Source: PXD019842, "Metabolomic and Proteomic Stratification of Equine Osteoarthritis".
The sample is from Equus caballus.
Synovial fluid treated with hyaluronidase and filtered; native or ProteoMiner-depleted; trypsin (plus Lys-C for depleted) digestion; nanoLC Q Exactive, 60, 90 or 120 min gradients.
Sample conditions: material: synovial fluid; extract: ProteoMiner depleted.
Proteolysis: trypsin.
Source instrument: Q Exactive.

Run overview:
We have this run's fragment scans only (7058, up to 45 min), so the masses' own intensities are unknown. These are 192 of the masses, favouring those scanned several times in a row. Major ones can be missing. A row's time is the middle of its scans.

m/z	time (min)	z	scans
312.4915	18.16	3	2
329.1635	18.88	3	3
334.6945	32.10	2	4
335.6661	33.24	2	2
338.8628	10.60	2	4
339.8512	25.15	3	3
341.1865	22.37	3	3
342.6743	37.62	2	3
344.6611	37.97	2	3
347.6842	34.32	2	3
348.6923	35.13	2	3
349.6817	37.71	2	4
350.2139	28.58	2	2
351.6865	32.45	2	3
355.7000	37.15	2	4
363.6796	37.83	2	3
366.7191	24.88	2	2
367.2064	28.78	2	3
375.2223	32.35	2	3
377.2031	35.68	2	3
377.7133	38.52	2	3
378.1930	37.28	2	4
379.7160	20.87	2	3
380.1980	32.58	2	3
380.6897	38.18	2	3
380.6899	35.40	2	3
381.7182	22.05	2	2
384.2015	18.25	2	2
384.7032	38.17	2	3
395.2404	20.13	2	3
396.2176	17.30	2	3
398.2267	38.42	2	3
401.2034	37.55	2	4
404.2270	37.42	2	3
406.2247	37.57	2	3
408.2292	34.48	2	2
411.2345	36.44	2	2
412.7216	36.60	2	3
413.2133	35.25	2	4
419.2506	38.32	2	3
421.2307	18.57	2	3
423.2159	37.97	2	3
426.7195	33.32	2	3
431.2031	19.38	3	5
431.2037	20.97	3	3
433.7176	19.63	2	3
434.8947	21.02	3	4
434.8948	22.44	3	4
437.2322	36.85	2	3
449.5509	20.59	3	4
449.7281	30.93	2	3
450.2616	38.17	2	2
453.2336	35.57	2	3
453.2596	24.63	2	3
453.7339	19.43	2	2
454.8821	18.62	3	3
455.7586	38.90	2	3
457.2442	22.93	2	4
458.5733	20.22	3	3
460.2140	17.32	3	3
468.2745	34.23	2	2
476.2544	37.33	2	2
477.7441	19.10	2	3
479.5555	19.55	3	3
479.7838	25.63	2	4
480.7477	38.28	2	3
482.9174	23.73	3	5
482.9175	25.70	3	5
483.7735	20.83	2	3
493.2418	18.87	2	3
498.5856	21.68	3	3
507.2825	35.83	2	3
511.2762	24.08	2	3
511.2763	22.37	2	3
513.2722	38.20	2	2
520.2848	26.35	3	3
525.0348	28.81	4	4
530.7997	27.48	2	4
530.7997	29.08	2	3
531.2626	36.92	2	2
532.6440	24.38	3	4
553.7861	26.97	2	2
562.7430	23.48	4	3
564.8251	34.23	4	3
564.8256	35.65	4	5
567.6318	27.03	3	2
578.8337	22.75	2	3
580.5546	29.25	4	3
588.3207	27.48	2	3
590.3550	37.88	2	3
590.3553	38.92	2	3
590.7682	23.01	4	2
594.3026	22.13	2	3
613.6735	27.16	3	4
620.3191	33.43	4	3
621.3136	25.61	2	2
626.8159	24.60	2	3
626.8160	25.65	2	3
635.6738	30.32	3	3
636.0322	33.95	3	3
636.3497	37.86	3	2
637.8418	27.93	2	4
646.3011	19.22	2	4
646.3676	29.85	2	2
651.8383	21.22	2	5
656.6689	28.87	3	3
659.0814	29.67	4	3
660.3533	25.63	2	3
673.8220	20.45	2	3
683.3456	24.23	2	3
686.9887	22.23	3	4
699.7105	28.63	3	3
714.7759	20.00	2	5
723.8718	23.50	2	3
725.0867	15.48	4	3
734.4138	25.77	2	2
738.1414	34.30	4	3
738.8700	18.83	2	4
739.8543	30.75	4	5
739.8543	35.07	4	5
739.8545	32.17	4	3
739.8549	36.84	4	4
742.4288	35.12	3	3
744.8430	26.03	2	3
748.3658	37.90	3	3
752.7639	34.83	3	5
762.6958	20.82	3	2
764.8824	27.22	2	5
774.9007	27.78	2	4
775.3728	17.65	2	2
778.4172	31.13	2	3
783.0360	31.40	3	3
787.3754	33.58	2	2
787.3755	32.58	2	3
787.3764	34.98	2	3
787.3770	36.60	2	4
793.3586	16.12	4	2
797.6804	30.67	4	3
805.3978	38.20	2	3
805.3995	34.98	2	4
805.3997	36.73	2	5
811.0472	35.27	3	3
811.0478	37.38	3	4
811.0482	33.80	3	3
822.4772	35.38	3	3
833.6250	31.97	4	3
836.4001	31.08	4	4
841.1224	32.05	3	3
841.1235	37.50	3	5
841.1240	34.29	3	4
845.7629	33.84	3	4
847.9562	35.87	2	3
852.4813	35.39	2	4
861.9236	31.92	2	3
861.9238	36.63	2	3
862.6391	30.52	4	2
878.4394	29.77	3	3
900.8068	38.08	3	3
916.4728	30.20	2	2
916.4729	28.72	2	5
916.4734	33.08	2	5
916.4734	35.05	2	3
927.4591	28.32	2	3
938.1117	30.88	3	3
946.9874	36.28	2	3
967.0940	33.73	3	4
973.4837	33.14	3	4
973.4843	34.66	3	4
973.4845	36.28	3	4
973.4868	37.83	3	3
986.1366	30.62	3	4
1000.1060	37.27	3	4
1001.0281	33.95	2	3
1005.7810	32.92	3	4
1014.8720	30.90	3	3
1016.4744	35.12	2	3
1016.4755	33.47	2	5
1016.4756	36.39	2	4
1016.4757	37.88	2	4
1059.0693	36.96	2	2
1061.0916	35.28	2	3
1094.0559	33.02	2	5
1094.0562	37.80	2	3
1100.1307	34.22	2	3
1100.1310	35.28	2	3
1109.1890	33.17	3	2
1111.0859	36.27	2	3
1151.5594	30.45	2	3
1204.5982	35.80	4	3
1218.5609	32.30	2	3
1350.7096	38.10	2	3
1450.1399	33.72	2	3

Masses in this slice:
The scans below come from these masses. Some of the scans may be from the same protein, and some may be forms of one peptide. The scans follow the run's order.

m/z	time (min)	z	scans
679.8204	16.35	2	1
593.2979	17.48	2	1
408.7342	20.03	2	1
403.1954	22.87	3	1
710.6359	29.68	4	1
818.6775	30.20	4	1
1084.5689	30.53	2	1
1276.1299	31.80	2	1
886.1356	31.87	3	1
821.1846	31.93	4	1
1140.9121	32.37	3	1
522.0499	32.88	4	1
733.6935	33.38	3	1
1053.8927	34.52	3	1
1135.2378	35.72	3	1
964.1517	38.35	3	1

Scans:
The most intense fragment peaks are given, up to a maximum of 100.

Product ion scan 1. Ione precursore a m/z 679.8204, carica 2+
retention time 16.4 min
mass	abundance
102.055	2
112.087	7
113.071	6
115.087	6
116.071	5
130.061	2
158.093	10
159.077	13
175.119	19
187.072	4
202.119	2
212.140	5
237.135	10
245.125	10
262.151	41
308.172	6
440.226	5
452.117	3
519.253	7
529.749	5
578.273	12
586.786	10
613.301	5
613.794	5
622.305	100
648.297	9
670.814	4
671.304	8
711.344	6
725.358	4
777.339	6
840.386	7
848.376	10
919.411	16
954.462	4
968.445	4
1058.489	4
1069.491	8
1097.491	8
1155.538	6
Call: DAPRAAEEQESR, almost certain
Peak identities: 175.12: y(1) | 262.15: y(2) | 519.25: y(4) | 648.30: y(5) | 777.34: y(6) | 848.38: y(7) | 919.41: y(8) | 586.79: y(10)++ | 622.31: y(11)++ | 187.07: b(2) | 440.23: b(4) | 711.34: b(7) | 840.39: b(8) | 968.45: b(9) | 1097.49: b(10) | 158.09: y(1)-NH3 | 245.13: y(2)-NH3 | 1058.49: y(9)-NH3 | 529.75: y(9)-NH3++ | 1155.54: y(10)-NH3 | 578.27: y(10)-NH3++ | 613.30: y(11)-H2O++ | 613.79: y(11)-NH3++ | 159.08: a(2) | 1069.49: a(10) | 670.81: prec-H2O++ | 671.30: prec-NH3++ | 102.06: Imm-E | 112.09: Imm-R-NH3

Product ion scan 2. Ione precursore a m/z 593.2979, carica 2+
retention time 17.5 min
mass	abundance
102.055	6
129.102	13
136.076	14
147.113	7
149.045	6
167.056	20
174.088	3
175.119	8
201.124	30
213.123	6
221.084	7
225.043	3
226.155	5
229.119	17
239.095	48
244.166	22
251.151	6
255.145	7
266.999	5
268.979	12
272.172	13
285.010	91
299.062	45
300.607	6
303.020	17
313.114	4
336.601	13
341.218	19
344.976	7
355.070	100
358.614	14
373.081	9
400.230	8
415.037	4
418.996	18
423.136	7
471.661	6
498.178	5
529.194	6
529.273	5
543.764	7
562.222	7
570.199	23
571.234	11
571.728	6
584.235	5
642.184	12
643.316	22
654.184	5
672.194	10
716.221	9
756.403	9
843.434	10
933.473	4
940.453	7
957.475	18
Call: VENSLNEQPR, almost certain
Peak identities: 175.12: y(1) | 272.17: y(2) | 400.23: y(3) | 529.27: y(4) | 643.32: y(5) | 756.40: y(6) | 843.43: y(7) | 957.48: y(8) | 543.76: y(9)++ | 229.12: b(2) | 255.15: y(2)-NH3 | 940.45: y(8)-NH3 | 201.12: a(2) | 102.06: Imm-E

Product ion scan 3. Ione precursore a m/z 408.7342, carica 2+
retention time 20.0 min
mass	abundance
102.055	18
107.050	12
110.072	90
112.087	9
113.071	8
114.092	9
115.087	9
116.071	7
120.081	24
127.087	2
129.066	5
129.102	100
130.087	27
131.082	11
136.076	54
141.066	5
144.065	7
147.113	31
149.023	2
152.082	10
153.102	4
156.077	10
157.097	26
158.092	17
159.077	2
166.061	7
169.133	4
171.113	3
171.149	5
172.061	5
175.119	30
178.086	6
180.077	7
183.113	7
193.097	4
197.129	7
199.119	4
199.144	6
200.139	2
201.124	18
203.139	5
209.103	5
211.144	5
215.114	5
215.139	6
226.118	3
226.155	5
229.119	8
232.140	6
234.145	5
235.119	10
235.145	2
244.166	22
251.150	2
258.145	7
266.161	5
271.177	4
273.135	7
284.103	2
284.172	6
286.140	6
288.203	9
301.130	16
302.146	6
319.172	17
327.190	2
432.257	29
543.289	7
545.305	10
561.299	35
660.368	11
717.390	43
Call: VGVELSGR, almost certain
Peak identities: 175.12: y(1) | 232.14: y(2) | 319.17: y(3) | 432.26: y(4) | 561.30: y(5) | 660.37: y(6) | 717.39: y(7) | 157.10: b(2) | 158.09: y(1)-NH3 | 215.11: y(2)-NH3 | 302.15: y(3)-NH3 | 543.29: y(5)-H2O | 129.10: a(2) | 258.15: internal-LSG | 286.14: internal-GVE | 102.06: Imm-E | 112.09: Imm-R-NH3

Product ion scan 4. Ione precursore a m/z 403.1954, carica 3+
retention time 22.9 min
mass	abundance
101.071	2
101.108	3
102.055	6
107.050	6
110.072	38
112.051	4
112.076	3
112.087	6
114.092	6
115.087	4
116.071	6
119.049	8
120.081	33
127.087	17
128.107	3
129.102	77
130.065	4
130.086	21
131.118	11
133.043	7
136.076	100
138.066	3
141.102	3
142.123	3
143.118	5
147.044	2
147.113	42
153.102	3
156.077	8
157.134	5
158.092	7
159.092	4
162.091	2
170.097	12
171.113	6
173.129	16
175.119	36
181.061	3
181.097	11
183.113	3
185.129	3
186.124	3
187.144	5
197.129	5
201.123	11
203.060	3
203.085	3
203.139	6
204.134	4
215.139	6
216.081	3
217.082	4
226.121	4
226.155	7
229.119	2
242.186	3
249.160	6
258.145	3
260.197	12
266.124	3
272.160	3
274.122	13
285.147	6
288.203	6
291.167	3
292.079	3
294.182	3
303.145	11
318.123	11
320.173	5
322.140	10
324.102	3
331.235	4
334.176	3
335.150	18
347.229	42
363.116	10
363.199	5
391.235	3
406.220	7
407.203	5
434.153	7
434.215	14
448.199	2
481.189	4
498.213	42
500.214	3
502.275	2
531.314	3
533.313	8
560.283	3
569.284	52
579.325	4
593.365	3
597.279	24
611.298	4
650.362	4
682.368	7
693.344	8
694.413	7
Call: YRGGYIYC(cam)R, almost certain
Peak identities: 175.12: y(1) | 335.15: y(2) | 498.21: y(3) | 611.30: y(4) | 320.17: b(2) | 434.22: b(4) | 597.28: b(5) | 158.09: y(1)-NH3 | 318.12: y(2)-NH3 | 481.19: y(3)-NH3 | 303.15: b(2)-NH3 | 406.22: a(4) | 569.28: a(5) | 334.18: internal-GYI | 112.09: Imm-R-NH3 | 133.04: Imm-C(cam) | 136.08: Imm-Y

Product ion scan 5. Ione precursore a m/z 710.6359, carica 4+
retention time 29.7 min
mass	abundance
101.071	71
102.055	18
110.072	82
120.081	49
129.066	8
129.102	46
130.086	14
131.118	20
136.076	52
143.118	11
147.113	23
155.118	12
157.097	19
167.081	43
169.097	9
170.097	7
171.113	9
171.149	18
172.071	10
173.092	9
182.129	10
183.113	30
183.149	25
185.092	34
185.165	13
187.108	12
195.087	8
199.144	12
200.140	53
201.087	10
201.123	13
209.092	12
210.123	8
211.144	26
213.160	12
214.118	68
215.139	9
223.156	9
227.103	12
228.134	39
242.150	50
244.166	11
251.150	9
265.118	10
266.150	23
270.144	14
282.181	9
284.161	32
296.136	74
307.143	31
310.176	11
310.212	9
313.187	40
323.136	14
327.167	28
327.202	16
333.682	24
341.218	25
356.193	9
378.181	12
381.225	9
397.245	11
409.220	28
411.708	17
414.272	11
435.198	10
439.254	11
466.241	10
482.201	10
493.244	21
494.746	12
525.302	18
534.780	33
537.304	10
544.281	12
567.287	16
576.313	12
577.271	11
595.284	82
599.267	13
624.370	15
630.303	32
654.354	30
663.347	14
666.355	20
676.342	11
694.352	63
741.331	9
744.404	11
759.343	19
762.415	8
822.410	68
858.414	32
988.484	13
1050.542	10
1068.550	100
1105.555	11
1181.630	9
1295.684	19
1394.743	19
Call: TGHIGEVQPSVLQVVNLPIVEHSVC(cam)K, almost certain
Peak identities: 147.11: y(1) | 307.14: y(2) | 493.24: y(4) | 630.30: y(5) | 759.34: y(6) | 858.41: y(7) | 1068.55: y(9) | 534.78: y(9)++ | 1181.63: y(10) | 1295.68: y(11) | 1394.74: y(12) | 296.14: b(3) | 409.22: b(4) | 466.24: b(5) | 595.28: b(6) | 694.35: b(7) | 822.41: b(8) | 411.71: b(8)++ | 1105.56: b(11) | 129.10: y(1)-H2O | 130.09: y(1)-NH3 | 741.33: y(6)-H2O | 1050.54: y(9)-H2O | 577.27: b(6)-H2O | 676.34: b(7)-H2O | 988.48: b(10)-H2O | 494.75: b(10)-H2O++ | 544.28: b(11)-H2O++ | 381.23: a(4) | 567.29: a(6) | 666.36: a(7) | 266.15: internal-PSV-H2O | 284.16: internal-PSV | 310.21: internal-PIV | 313.19: internal-VVN | 327.20: internal-QVV | 341.22: internal-VLQ | 397.25: internal-PSVL | 439.25: internal-PIVE | 525.30: internal-PSVLQ | 576.31: internal-PIVEH | 624.37: internal-PSVLQV | 663.35: internal-PIVEHS | 101.07: Imm-Q | 102.06: Imm-E | 110.07: Imm-H

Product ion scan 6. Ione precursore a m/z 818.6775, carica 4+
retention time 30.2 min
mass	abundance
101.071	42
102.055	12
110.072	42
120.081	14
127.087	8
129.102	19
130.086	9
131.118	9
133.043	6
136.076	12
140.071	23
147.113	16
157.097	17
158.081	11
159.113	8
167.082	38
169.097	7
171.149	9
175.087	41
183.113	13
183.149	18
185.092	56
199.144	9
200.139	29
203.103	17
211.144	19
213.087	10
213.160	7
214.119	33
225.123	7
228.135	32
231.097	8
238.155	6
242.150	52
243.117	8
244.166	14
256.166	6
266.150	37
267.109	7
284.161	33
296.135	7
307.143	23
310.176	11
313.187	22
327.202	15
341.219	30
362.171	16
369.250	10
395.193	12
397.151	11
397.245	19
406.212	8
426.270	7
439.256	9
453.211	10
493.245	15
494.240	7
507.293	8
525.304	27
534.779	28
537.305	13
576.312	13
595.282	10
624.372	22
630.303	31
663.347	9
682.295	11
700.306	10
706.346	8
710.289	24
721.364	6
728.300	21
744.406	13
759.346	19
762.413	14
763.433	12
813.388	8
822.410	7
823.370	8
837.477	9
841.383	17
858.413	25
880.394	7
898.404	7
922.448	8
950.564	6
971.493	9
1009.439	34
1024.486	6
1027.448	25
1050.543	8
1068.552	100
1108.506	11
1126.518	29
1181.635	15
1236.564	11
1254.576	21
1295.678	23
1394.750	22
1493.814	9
Relative to scan 5, the neutral mass is about 432.17 Da heavier. Recurring here: that scan's y(5), y(6), y(7), y(9), y(9)++, y(10), y(11) and y(12). Shifted by that mass: scan 5's b(3) to 728.30 (b(6) here), b(4) to 841.38 (b(7) here), b(5) to 898.40 (b(8) here), b(6) to 1027.45 (b(9) here), b(7) to 1126.52 (b(10) here).
Call: ETW(ox)TGHIGEVQPSVLQVVNLPIVEHSVC(cam)K, more likely than not; or ETWTGH(ox)IGEVQPSVLQVVNLPIVEHSVC(cam)K, less likely
The fragments leave the site open.
Peak identities for the first candidate: 147.11: y(1) | 307.14: y(2) | 406.21: y(3) | 493.25: y(4) | 630.30: y(5) | 759.35: y(6) | 858.41: y(7) | 971.49: y(8) | 1068.55: y(9) | 534.78: y(9)++ | 1181.64: y(10) | 1295.68: y(11) | 1394.75: y(12) | 1493.81: y(13) | 231.10: b(2) | 728.30: b(6) | 841.38: b(7) | 898.40: b(8) | 1027.45: b(9) | 1126.52: b(10) | 1254.58: b(11) | 129.10: y(1)-H2O | 130.09: y(1)-NH3 | 1050.54: y(9)-H2O | 213.09: b(2)-H2O | 710.29: b(6)-H2O | 823.37: b(7)-H2O | 880.39: b(8)-H2O | 1009.44: b(9)-H2O | 1108.51: b(10)-H2O | 1236.56: b(11)-H2O | 102.06: a(1) | 203.10: a(2) | 700.31: a(6) | 813.39: a(7) | 266.15: internal-PSV-H2O | 284.16: internal-PSV | 296.14: internal-TGH | 313.19: internal-VVN | 327.20: internal-QVV | 341.22: internal-VLQ | 397.25: internal-PSVL | 426.27: internal-VVNL | 439.26: internal-PIVE | 453.21: internal-VEHS | 525.30: internal-PSVLQ | 576.31: internal-PIVEH | 624.37: internal-PSVLQV | 663.35: internal-PIVEHS | 101.07: Imm-Q | 110.07: Imm-H | 133.04: Imm-C(cam)

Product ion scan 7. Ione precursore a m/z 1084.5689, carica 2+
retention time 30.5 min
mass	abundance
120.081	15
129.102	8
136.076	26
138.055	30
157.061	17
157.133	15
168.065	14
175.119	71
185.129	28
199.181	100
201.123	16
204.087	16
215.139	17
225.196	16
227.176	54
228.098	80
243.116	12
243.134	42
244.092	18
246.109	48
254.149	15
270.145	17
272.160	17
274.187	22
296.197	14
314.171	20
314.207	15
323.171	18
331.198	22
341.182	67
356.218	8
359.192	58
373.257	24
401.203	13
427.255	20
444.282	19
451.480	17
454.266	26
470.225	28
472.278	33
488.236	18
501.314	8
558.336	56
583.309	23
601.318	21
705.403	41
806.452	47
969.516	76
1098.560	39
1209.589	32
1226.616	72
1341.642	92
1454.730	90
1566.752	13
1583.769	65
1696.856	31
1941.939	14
Call: LISSALELDQEYTFGQVVR, almost certain
Peak identities: 175.12: y(1) | 274.19: y(2) | 373.26: y(3) | 501.31: y(4) | 558.34: y(5) | 705.40: y(6) | 806.45: y(7) | 969.52: y(8) | 1098.56: y(9) | 1226.62: y(10) | 1341.64: y(11) | 1454.73: y(12) | 1583.77: y(13) | 1696.86: y(14) | 1941.94: y(17) | 227.18: b(2) | 314.21: b(3) | 472.28: b(5) | 1209.59: y(10)-NH3 | 1566.75: y(13)-NH3 | 296.20: b(3)-H2O | 454.27: b(5)-H2O | 199.18: a(2) | 444.28: a(5) | 157.13: internal-AL-CO | 185.13: internal-AL | 201.12: internal-IS | 215.14: internal-LE-CO | 228.10: internal-SSA-H2O | 243.13: internal-LE | 244.09: internal-DQ | 246.11: internal-SSA | 254.15: internal-SAL-H2O | 272.16: internal-SAL | 314.17: internal-ALE | 356.22: internal-LEL | 359.19: internal-ISSA | 401.20: internal-SALE | 427.26: internal-ALEL | 120.08: Imm-F | 136.08: Imm-Y

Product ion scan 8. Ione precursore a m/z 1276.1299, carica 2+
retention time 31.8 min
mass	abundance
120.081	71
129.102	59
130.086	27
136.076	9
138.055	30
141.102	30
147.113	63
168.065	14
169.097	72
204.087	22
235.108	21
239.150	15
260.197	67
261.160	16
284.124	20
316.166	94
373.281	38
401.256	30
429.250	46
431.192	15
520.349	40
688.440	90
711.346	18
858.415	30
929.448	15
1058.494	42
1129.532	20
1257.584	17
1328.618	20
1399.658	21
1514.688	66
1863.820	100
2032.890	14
Call: VREYYFAEAQAADFSDPAFILK, almost certain
Peak identities: 147.11: y(1) | 260.20: y(2) | 373.28: y(3) | 520.35: y(4) | 688.44: y(6) | 711.35: b(5) | 858.42: b(6) | 929.45: b(7) | 1058.49: b(8) | 1129.53: b(9) | 1257.58: b(10) | 1328.62: b(11) | 1399.66: b(12) | 1514.69: b(13) | 1863.82: b(16) | 129.10: y(1)-H2O | 130.09: y(1)-NH3 | 239.15: b(2)-NH3 | 141.10: internal-PA-CO | 169.10: internal-PA | 235.11: internal-FS | 261.16: internal-FI | 284.12: internal-DPA | 316.17: internal-PAF | 429.25: internal-PAFI | 431.19: internal-DPAF | 120.08: Imm-F | 136.08: Imm-Y

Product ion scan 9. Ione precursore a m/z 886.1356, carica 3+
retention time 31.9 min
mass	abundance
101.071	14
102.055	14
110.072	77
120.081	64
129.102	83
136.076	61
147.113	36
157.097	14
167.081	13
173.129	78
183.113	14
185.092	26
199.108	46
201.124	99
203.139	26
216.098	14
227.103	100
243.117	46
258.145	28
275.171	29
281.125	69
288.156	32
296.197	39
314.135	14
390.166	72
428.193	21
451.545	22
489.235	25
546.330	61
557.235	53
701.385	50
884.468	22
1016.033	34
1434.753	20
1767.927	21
Call: ISLSPEYVFSVSTFRELPSLEQK, highly likely
Peak identities: 147.11: y(1) | 275.17: y(2) | 701.39: y(6) | 1434.75: y(12) | 1767.93: y(15) | 884.47: y(15)++ | 201.12: b(2) | 129.10: y(1)-H2O | 258.15: y(2)-NH3 | 183.11: b(2)-H2O | 296.20: b(3)-H2O | 173.13: a(2) | 288.16: internal-SLS | 314.14: internal-SPE | 390.17: internal-PEY | 489.24: internal-PEYV | 101.07: Imm-Q | 102.06: Imm-E | 120.08: Imm-F | 136.08: Imm-Y

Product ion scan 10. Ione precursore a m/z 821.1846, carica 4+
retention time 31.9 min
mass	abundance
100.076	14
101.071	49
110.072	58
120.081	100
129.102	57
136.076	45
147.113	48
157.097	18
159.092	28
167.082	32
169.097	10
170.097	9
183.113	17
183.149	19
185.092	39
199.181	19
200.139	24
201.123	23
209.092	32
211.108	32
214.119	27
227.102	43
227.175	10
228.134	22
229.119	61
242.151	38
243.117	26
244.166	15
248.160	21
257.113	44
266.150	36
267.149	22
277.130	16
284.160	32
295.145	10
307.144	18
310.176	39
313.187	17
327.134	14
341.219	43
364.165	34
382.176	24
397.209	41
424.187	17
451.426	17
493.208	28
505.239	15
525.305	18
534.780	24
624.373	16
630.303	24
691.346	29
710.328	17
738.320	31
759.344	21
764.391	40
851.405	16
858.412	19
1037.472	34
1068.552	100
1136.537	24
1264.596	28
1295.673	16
Call: (+26)-ETWTGHIGEVQPSVLQVVNLPIVEHSVC(cam)K, less likely
Peak identities: 147.11: y(1) | 307.14: y(2) | 630.30: y(5) | 759.34: y(6) | 858.41: y(7) | 1068.55: y(9) | 534.78: y(9)++ | 1295.67: y(11) | 257.11: b(2) | 738.32: b(6) | 851.41: b(7) | 1037.47: b(9) | 1136.54: b(10) | 1264.60: b(11) | 129.10: y(1)-H2O | 229.12: a(2) | 710.33: a(6) | 266.15: internal-PSV-H2O | 284.16: internal-PSV | 313.19: internal-VVN | 341.22: internal-VLQ | 525.31: internal-PSVLQ | 624.37: internal-PSVLQV | 101.07: Imm-Q | 110.07: Imm-H | 159.09: Imm-W

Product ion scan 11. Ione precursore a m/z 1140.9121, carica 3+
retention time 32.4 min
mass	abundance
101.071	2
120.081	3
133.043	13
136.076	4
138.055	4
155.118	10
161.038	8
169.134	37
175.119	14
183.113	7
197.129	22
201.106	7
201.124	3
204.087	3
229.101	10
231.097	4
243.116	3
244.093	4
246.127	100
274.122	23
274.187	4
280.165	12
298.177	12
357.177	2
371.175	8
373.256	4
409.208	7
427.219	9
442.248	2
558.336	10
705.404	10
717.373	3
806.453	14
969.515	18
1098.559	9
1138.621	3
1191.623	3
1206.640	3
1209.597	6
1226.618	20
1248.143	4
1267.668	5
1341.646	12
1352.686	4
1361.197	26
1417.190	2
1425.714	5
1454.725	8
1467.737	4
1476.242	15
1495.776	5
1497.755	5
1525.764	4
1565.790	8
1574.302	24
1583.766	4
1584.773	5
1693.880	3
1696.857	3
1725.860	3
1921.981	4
Against scan 7, this peptide measures about 1252.59 Da heavier. The peaks in common include scan 7's y(7), y(8), y(9), y(10), y(11), y(12), y(13) and y(14).
Call: C(cam)LPVTEPENGRLISSALELDQEYTFGQVVR, almost certain
Peak identities: 175.12: y(1) | 274.19: y(2) | 373.26: y(3) | 558.34: y(5) | 705.40: y(6) | 806.45: y(7) | 969.52: y(8) | 1098.56: y(9) | 1226.62: y(10) | 1341.65: y(11) | 1454.73: y(12) | 1583.77: y(13) | 1696.86: y(14) | 1248.14: y(22)++ | 1361.20: y(24)++ | 1425.71: y(25)++ | 1476.24: y(26)++ | 1525.76: y(27)++ | 1574.30: y(28)++ | 274.12: b(2) | 371.18: b(3) | 1209.60: y(10)-NH3 | 1352.69: y(24)-NH3++ | 1467.74: y(26)-NH3++ | 133.04: a(1) | 246.13: a(2) | 169.13: internal-PV-CO | 183.11: internal-VT-H2O | 197.13: internal-PV | 201.12: internal-VT | 231.10: internal-TE | 244.09: internal-EN | 280.17: internal-PVT-H2O | 298.18: internal-PVT | 357.18: internal-LDQ | 427.22: internal-PVTE | 101.07: Imm-Q | 120.08: Imm-F | 136.08: Imm-Y | 1584.77: y(13) 13C

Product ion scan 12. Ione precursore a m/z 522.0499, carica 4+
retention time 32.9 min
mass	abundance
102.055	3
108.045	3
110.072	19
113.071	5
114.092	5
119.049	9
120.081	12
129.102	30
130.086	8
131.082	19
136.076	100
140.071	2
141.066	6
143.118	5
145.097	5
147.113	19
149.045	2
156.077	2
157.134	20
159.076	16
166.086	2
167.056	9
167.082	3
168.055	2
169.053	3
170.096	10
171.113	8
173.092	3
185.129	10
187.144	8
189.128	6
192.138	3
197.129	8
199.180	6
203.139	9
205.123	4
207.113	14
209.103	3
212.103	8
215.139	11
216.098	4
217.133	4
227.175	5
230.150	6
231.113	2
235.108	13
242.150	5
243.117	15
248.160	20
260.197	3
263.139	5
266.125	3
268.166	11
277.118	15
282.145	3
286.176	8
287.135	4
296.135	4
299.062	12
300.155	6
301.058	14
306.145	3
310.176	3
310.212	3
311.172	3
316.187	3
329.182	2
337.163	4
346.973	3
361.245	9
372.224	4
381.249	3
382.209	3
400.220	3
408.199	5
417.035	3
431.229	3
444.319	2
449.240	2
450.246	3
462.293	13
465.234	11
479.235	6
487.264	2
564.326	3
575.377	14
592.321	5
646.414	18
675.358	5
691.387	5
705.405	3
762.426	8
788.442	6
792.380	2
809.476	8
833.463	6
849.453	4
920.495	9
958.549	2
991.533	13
Call: ASAGLLGAHAAAITAYALTLTK, almost certain
Peak identities: 147.11: y(1) | 248.16: y(2) | 361.25: y(3) | 462.29: y(4) | 575.38: y(5) | 646.41: y(6) | 809.48: y(7) | 159.08: b(2) | 287.14: b(4) | 400.22: b(5) | 849.45: b(10) | 920.50: b(11) | 991.53: b(12) | 129.10: y(1)-H2O | 130.09: y(1)-NH3 | 230.15: y(2)-H2O | 141.07: b(2)-H2O | 212.10: b(3)-H2O | 382.21: b(5)-H2O | 487.26: b(12)-H2O++ | 131.08: a(2) | 372.22: a(5) | 143.12: internal-GL-CO | 145.10: internal-TA-CO | 157.13: internal-AI-CO | 171.11: internal-GL | 173.09: internal-TA | 185.13: internal-AI | 187.14: internal-IT-CO | 197.13: internal-IT-H2O | 199.18: internal-LL-CO | 207.11: internal-AY-CO | 209.10: internal-AH | 215.14: internal-IT | 216.10: internal-SAG | 227.18: internal-LL | 235.11: internal-AY | 242.15: internal-AGL | 266.13: internal-GAH | 268.17: internal-AIT-H2O | 286.18: internal-AIT | 306.15: internal-AYA | 316.19: internal-TLT | 329.18: internal-SAGL | 337.16: internal-GAHA | 449.24: internal-ITAY | 110.07: Imm-H | 136.08: Imm-Y

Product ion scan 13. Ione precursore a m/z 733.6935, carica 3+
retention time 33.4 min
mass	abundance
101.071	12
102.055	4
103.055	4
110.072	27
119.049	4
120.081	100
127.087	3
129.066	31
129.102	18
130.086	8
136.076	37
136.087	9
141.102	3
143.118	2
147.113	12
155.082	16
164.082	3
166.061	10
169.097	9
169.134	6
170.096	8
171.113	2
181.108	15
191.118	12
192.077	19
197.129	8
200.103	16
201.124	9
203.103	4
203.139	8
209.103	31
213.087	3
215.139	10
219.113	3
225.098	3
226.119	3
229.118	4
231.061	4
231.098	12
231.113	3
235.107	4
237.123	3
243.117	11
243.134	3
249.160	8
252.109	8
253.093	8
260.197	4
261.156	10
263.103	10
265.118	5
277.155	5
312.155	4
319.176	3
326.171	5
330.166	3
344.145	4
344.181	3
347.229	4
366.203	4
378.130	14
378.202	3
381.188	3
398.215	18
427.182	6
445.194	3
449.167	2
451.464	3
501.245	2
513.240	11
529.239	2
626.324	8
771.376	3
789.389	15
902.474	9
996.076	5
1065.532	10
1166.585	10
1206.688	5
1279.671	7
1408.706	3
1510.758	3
Call: AGAFDDLTELTYLYLDHNK, almost certain
Peak identities: 147.11: y(1) | 261.16: y(2) | 398.22: y(3) | 513.24: y(4) | 626.32: y(5) | 789.39: y(6) | 902.47: y(7) | 1065.53: y(8) | 1166.59: y(9) | 1279.67: y(10) | 1408.71: y(11) | 129.07: b(2) | 200.10: b(3) | 129.10: y(1)-H2O | 130.09: y(1)-NH3 | 381.19: y(3)-NH3 | 771.38: y(6)-H2O | 101.07: a(2) | 191.12: internal-AF-CO | 197.13: internal-LT-H2O | 201.12: internal-DL-CO | 203.10: internal-TE-CO | 213.09: internal-TE-H2O | 215.14: internal-LT | 219.11: internal-AF | 225.10: internal-DH-CO | 229.12: internal-DL | 231.06: internal-DD | 231.10: internal-TE | 235.11: internal-FD-CO | 237.12: internal-TY-CO | 243.13: internal-EL | 249.16: internal-YL-CO | 252.11: internal-HN | 253.09: internal-DH | 263.10: internal-FD | 265.12: internal-TY | 277.16: internal-YL | 312.16: internal-DLT-H2O | 326.17: internal-LTE-H2O | 330.17: internal-DLT | 344.15: internal-DDL | 344.18: internal-LTE | 378.13: internal-FDD | 378.20: internal-LTY | 445.19: internal-DDLT | 449.17: internal-AFDD | 529.24: internal-YLDH | 102.06: Imm-E | 110.07: Imm-H | 120.08: Imm-F | 136.08: Imm-Y

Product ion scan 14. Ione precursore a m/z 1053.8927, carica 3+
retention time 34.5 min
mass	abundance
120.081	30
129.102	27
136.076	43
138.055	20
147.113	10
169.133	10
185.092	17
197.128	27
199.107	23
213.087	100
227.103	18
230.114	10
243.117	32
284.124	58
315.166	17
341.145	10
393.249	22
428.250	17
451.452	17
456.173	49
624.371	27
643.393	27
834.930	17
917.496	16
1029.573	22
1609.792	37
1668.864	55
Call: GDPDAPVLTNVLLSVPEGGEGILSADHLFVK, about even
Peak identities: 147.11: y(1) | 393.25: y(3) | 197.13: y(3)++ | 643.39: y(5) | 1029.57: y(9) | 1668.86: y(16) | 834.93: y(16)++ | 456.17: b(5) | 129.10: y(1)-H2O | 284.12: internal-PDA | 315.17: internal-TNV | 341.15: internal-PEGG | 428.25: internal-VLTN | 624.37: internal-PVLTNV | 120.08: Imm-F

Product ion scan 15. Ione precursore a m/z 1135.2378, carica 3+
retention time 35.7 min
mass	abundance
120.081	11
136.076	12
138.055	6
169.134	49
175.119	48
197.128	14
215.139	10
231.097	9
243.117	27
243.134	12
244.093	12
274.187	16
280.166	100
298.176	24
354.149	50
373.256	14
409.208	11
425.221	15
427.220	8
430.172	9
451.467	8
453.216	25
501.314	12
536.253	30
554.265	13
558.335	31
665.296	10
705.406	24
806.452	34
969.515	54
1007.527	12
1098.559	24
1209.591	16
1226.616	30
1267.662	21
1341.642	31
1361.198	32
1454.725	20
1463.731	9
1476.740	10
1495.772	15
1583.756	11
Compared with scan 11, the neutral mass is about 17.02 Da lighter. Shared peaks include that scan's y(7), y(8), y(9), y(10), y(11), y(12), y(13) and y(24)++. Shifted by that mass: that scan's b(3) to 354.15.
Call: C(pyrocam)LPVTEPENGRLISSALELDQEYTFGQVVR, more likely than not
Peak identities: 175.12: y(1) | 274.19: y(2) | 373.26: y(3) | 501.31: y(4) | 558.34: y(5) | 705.41: y(6) | 806.45: y(7) | 969.52: y(8) | 1098.56: y(9) | 1226.62: y(10) | 1341.64: y(11) | 1454.73: y(12) | 1583.76: y(13) | 1361.20: y(24)++ | 354.15: b(3) | 453.22: b(4) | 554.27: b(5) | 1209.59: y(10)-NH3 | 536.25: b(5)-H2O | 665.30: b(6)-H2O | 425.22: a(4) | 169.13: internal-PV-CO | 197.13: internal-PV | 215.14: internal-LE-CO | 231.10: internal-TE | 243.13: internal-LE | 244.09: internal-EN | 280.17: internal-PVT-H2O | 298.18: internal-PVT | 427.22: internal-PVTE | 120.08: Imm-F | 136.08: Imm-Y

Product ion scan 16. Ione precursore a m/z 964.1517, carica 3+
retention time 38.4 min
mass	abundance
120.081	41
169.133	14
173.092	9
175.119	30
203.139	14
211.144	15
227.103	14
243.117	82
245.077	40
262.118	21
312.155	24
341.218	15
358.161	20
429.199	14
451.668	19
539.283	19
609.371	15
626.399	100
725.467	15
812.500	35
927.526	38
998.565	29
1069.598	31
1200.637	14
Call: EDLATFDPVDNIVFNMAADSVPLQLR, highly likely
Peak identities: 175.12: y(1) | 626.40: y(5) | 725.47: y(6) | 812.50: y(7) | 927.53: y(8) | 998.57: y(9) | 1069.60: y(10) | 1200.64: y(11) | 245.08: b(2) | 358.16: b(3) | 429.20: b(4) | 609.37: y(5)-NH3 | 173.09: internal-AT | 211.14: internal-PL | 262.12: internal-FN | 312.16: internal-DPV | 539.28: internal-PVDNI | 120.08: Imm-F

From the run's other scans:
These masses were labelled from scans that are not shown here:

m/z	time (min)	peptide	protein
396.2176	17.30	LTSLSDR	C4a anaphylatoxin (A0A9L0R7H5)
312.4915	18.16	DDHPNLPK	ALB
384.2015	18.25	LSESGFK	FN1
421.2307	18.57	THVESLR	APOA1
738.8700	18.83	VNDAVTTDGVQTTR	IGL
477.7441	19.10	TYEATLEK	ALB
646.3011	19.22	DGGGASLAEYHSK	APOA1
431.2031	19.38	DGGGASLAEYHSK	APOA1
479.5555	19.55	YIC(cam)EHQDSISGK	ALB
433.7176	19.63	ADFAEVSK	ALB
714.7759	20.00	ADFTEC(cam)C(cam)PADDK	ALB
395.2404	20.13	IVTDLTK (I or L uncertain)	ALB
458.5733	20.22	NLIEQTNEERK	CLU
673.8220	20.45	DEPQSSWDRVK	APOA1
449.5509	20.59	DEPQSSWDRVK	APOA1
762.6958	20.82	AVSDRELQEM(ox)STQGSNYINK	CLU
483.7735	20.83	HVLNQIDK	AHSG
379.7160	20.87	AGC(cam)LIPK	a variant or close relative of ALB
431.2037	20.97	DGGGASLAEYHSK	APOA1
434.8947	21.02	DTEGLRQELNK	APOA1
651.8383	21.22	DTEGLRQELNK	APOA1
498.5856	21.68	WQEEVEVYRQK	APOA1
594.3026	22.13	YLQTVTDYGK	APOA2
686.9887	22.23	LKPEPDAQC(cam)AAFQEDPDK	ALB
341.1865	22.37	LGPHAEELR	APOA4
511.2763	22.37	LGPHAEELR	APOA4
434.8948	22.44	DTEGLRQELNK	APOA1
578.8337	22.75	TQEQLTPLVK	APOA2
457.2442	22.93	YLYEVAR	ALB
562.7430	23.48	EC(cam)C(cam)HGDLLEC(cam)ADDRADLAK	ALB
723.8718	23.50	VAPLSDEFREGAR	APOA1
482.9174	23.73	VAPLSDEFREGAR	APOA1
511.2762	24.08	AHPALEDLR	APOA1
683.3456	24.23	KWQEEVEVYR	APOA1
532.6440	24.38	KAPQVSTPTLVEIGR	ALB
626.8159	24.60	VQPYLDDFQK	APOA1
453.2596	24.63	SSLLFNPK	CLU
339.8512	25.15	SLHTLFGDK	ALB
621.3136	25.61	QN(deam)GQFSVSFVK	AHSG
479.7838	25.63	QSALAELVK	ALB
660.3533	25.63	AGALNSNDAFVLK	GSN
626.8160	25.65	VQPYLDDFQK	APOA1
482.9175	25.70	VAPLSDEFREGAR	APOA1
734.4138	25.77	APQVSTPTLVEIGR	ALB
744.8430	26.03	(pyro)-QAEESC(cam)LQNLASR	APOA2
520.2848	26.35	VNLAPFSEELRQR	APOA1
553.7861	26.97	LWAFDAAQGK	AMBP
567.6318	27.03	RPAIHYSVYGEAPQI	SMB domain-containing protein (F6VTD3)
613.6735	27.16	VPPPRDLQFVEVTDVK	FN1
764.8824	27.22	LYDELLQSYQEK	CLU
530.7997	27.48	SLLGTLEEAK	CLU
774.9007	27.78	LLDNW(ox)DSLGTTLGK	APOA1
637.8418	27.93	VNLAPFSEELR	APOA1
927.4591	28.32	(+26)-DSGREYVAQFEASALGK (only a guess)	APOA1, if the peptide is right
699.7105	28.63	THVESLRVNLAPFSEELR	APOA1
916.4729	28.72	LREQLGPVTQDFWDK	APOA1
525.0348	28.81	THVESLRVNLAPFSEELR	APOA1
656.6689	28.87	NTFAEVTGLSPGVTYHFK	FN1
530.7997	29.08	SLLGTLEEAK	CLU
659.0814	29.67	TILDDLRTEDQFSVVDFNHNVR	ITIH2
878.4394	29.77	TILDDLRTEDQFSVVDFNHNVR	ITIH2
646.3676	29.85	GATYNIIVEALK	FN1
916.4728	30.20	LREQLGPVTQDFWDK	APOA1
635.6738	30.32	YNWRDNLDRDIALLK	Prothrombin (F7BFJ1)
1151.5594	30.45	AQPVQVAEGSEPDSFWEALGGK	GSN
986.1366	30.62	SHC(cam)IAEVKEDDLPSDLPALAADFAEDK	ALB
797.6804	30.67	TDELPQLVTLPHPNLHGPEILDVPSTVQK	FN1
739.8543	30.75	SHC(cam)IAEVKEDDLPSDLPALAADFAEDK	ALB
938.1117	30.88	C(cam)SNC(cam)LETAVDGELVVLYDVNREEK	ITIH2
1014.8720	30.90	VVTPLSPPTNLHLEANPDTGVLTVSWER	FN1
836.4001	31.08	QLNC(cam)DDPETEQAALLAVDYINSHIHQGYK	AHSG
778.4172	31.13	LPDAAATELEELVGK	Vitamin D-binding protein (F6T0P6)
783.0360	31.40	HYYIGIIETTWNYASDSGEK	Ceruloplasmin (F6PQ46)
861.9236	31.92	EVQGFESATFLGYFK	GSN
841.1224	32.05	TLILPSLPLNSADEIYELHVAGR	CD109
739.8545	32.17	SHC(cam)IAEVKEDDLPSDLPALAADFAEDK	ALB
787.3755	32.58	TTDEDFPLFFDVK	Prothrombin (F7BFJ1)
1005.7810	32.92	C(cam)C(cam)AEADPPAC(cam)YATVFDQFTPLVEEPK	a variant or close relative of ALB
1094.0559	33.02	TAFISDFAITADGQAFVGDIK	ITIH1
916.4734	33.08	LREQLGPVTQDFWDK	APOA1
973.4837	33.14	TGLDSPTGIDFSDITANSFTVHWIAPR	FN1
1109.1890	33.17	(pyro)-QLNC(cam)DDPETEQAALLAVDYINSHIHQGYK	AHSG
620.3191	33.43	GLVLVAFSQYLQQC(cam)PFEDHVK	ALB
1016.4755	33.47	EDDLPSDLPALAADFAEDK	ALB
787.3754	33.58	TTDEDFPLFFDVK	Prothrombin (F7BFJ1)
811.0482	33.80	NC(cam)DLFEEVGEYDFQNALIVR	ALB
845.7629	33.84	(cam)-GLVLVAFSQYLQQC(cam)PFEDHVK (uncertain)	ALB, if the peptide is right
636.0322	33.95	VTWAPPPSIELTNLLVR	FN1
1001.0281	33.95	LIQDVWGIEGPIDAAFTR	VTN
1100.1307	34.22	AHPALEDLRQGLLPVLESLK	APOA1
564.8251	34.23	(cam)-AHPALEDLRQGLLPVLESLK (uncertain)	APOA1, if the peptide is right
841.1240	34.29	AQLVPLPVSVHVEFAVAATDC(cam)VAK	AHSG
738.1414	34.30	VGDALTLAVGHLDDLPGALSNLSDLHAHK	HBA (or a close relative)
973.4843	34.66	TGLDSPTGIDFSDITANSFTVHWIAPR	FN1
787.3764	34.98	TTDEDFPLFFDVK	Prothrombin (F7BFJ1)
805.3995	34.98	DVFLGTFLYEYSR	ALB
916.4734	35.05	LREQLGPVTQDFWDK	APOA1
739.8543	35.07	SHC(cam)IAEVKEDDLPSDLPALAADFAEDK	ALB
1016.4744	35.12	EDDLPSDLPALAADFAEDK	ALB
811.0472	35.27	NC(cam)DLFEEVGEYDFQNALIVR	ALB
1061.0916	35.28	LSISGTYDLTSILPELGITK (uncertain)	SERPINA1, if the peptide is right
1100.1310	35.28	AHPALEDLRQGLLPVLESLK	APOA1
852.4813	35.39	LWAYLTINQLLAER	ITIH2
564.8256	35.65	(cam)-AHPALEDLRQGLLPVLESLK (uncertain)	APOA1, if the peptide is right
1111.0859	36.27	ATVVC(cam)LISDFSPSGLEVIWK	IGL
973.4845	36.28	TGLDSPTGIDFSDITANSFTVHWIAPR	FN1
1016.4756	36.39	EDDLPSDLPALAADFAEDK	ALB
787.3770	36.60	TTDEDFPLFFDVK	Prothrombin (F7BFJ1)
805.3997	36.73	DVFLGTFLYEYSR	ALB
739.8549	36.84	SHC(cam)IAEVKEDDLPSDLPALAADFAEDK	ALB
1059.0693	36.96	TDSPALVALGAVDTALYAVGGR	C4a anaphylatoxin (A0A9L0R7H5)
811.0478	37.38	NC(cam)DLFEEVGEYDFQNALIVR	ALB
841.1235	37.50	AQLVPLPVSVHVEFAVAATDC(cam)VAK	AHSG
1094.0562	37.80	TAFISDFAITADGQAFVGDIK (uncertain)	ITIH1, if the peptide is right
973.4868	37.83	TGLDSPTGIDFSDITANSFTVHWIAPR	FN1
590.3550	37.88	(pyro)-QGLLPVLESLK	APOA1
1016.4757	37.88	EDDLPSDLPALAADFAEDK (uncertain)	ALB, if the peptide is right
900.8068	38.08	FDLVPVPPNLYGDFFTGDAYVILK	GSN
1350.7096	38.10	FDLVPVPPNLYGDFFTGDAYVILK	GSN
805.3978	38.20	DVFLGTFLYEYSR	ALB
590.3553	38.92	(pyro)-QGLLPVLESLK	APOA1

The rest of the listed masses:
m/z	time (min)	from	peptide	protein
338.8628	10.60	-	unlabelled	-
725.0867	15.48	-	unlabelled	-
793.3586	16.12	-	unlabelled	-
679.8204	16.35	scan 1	DAPRAAEEQESR	C4a anaphylatoxin (A0A9L0R7H5)
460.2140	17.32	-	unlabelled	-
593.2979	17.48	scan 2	VENSLNEQPR	a variant or close relative of APOB
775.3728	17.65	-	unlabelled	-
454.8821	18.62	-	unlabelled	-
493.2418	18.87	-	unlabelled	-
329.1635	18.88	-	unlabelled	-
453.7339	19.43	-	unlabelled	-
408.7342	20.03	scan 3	VGVELSGR	APOB
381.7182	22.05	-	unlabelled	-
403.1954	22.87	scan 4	YRGGYIYC(cam)R	CFH
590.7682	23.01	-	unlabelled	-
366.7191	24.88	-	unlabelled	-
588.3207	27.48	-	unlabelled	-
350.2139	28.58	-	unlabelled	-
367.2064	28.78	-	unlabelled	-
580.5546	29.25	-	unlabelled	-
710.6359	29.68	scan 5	TGHIGEVQPSVLQVVNLPIVEHSVC(cam)K	Prothrombin (F7BFJ1)
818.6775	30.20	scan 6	ETW(ox)TGHIGEVQPSVLQVVNLPIVEHSVC(cam)K (uncertain)	Prothrombin (F7BFJ1), if the peptide is right
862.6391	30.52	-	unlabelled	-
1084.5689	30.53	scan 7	LISSALELDQEYTFGQVVR	CFH
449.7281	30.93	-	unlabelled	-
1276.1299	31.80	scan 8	VREYYFAEAQAADFSDPAFILK	SERPIND1
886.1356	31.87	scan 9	ISLSPEYVFSVSTFRELPSLEQK	COL6A3
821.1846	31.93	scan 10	(+26)-ETWTGHIGEVQPSVLQVVNLPIVEHSVC(cam)K (only a guess)	Prothrombin (F7BFJ1), if the peptide is right
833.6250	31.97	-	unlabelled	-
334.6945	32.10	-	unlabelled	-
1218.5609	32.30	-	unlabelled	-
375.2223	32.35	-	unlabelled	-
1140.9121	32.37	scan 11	C(cam)LPVTEPENGRLISSALELDQEYTFGQVVR	CFH
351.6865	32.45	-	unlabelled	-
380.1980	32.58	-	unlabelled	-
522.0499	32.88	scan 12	ASAGLLGAHAAAITAYALTLTK	C4a anaphylatoxin (A0A9L0R7H5)
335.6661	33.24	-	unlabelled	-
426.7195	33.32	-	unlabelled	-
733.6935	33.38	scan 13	AGAFDDLTELTYLYLDHNK	CHAD
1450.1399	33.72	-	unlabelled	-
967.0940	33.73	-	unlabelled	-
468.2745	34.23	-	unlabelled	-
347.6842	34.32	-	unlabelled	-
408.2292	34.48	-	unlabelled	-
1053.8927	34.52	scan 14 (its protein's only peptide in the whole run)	GDPDAPVLTNVLLSVPEGGEGILSADHLFVK (uncertain)	CSPG4, if the peptide is right (rests on one peptide)
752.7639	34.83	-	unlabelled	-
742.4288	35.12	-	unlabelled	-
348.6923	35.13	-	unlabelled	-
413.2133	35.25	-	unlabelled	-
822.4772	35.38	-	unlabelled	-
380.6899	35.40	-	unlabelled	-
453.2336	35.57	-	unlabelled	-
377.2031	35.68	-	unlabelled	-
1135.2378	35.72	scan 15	C(pyrocam)LPVTEPENGRLISSALELDQEYTFGQVVR (uncertain)	CFH, if the peptide is right
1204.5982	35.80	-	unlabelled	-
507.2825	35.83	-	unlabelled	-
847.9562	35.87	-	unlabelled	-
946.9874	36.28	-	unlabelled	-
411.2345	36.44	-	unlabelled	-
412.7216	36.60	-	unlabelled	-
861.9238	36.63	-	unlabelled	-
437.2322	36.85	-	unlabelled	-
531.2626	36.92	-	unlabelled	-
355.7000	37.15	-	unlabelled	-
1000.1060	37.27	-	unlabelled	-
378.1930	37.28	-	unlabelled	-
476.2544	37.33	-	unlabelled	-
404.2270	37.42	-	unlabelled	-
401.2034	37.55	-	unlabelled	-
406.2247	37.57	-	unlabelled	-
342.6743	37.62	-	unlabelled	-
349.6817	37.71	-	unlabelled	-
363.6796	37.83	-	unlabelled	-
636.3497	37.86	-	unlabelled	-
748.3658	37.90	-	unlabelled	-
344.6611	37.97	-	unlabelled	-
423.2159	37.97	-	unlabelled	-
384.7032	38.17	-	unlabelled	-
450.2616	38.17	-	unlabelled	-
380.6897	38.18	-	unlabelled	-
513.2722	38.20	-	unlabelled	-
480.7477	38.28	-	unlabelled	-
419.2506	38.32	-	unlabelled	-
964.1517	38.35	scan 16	EDLATFDPVDNIVFNMAADSVPLQLR	APOM
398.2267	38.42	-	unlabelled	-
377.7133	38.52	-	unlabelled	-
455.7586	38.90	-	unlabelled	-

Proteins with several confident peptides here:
- Scans 1 and 12: 2 peptides of C4a anaphylatoxin (LOC100059239, A0A9L0R7H5). These scans cover residues 1183-1204 and 1454-1465 of its 1744 residues.
- Scans 2 and 3: 2 peptides of Apolipoprotein B (APOB, A0A3Q2HRX3) or of its close relatives.
- Scans 4, 7 and 11: 3 peptides of Complement factor H (CFH, F7E3H8). These scans cover residues 154-183 and 375-383 of its 1192 residues. Scan 15 may belong here too.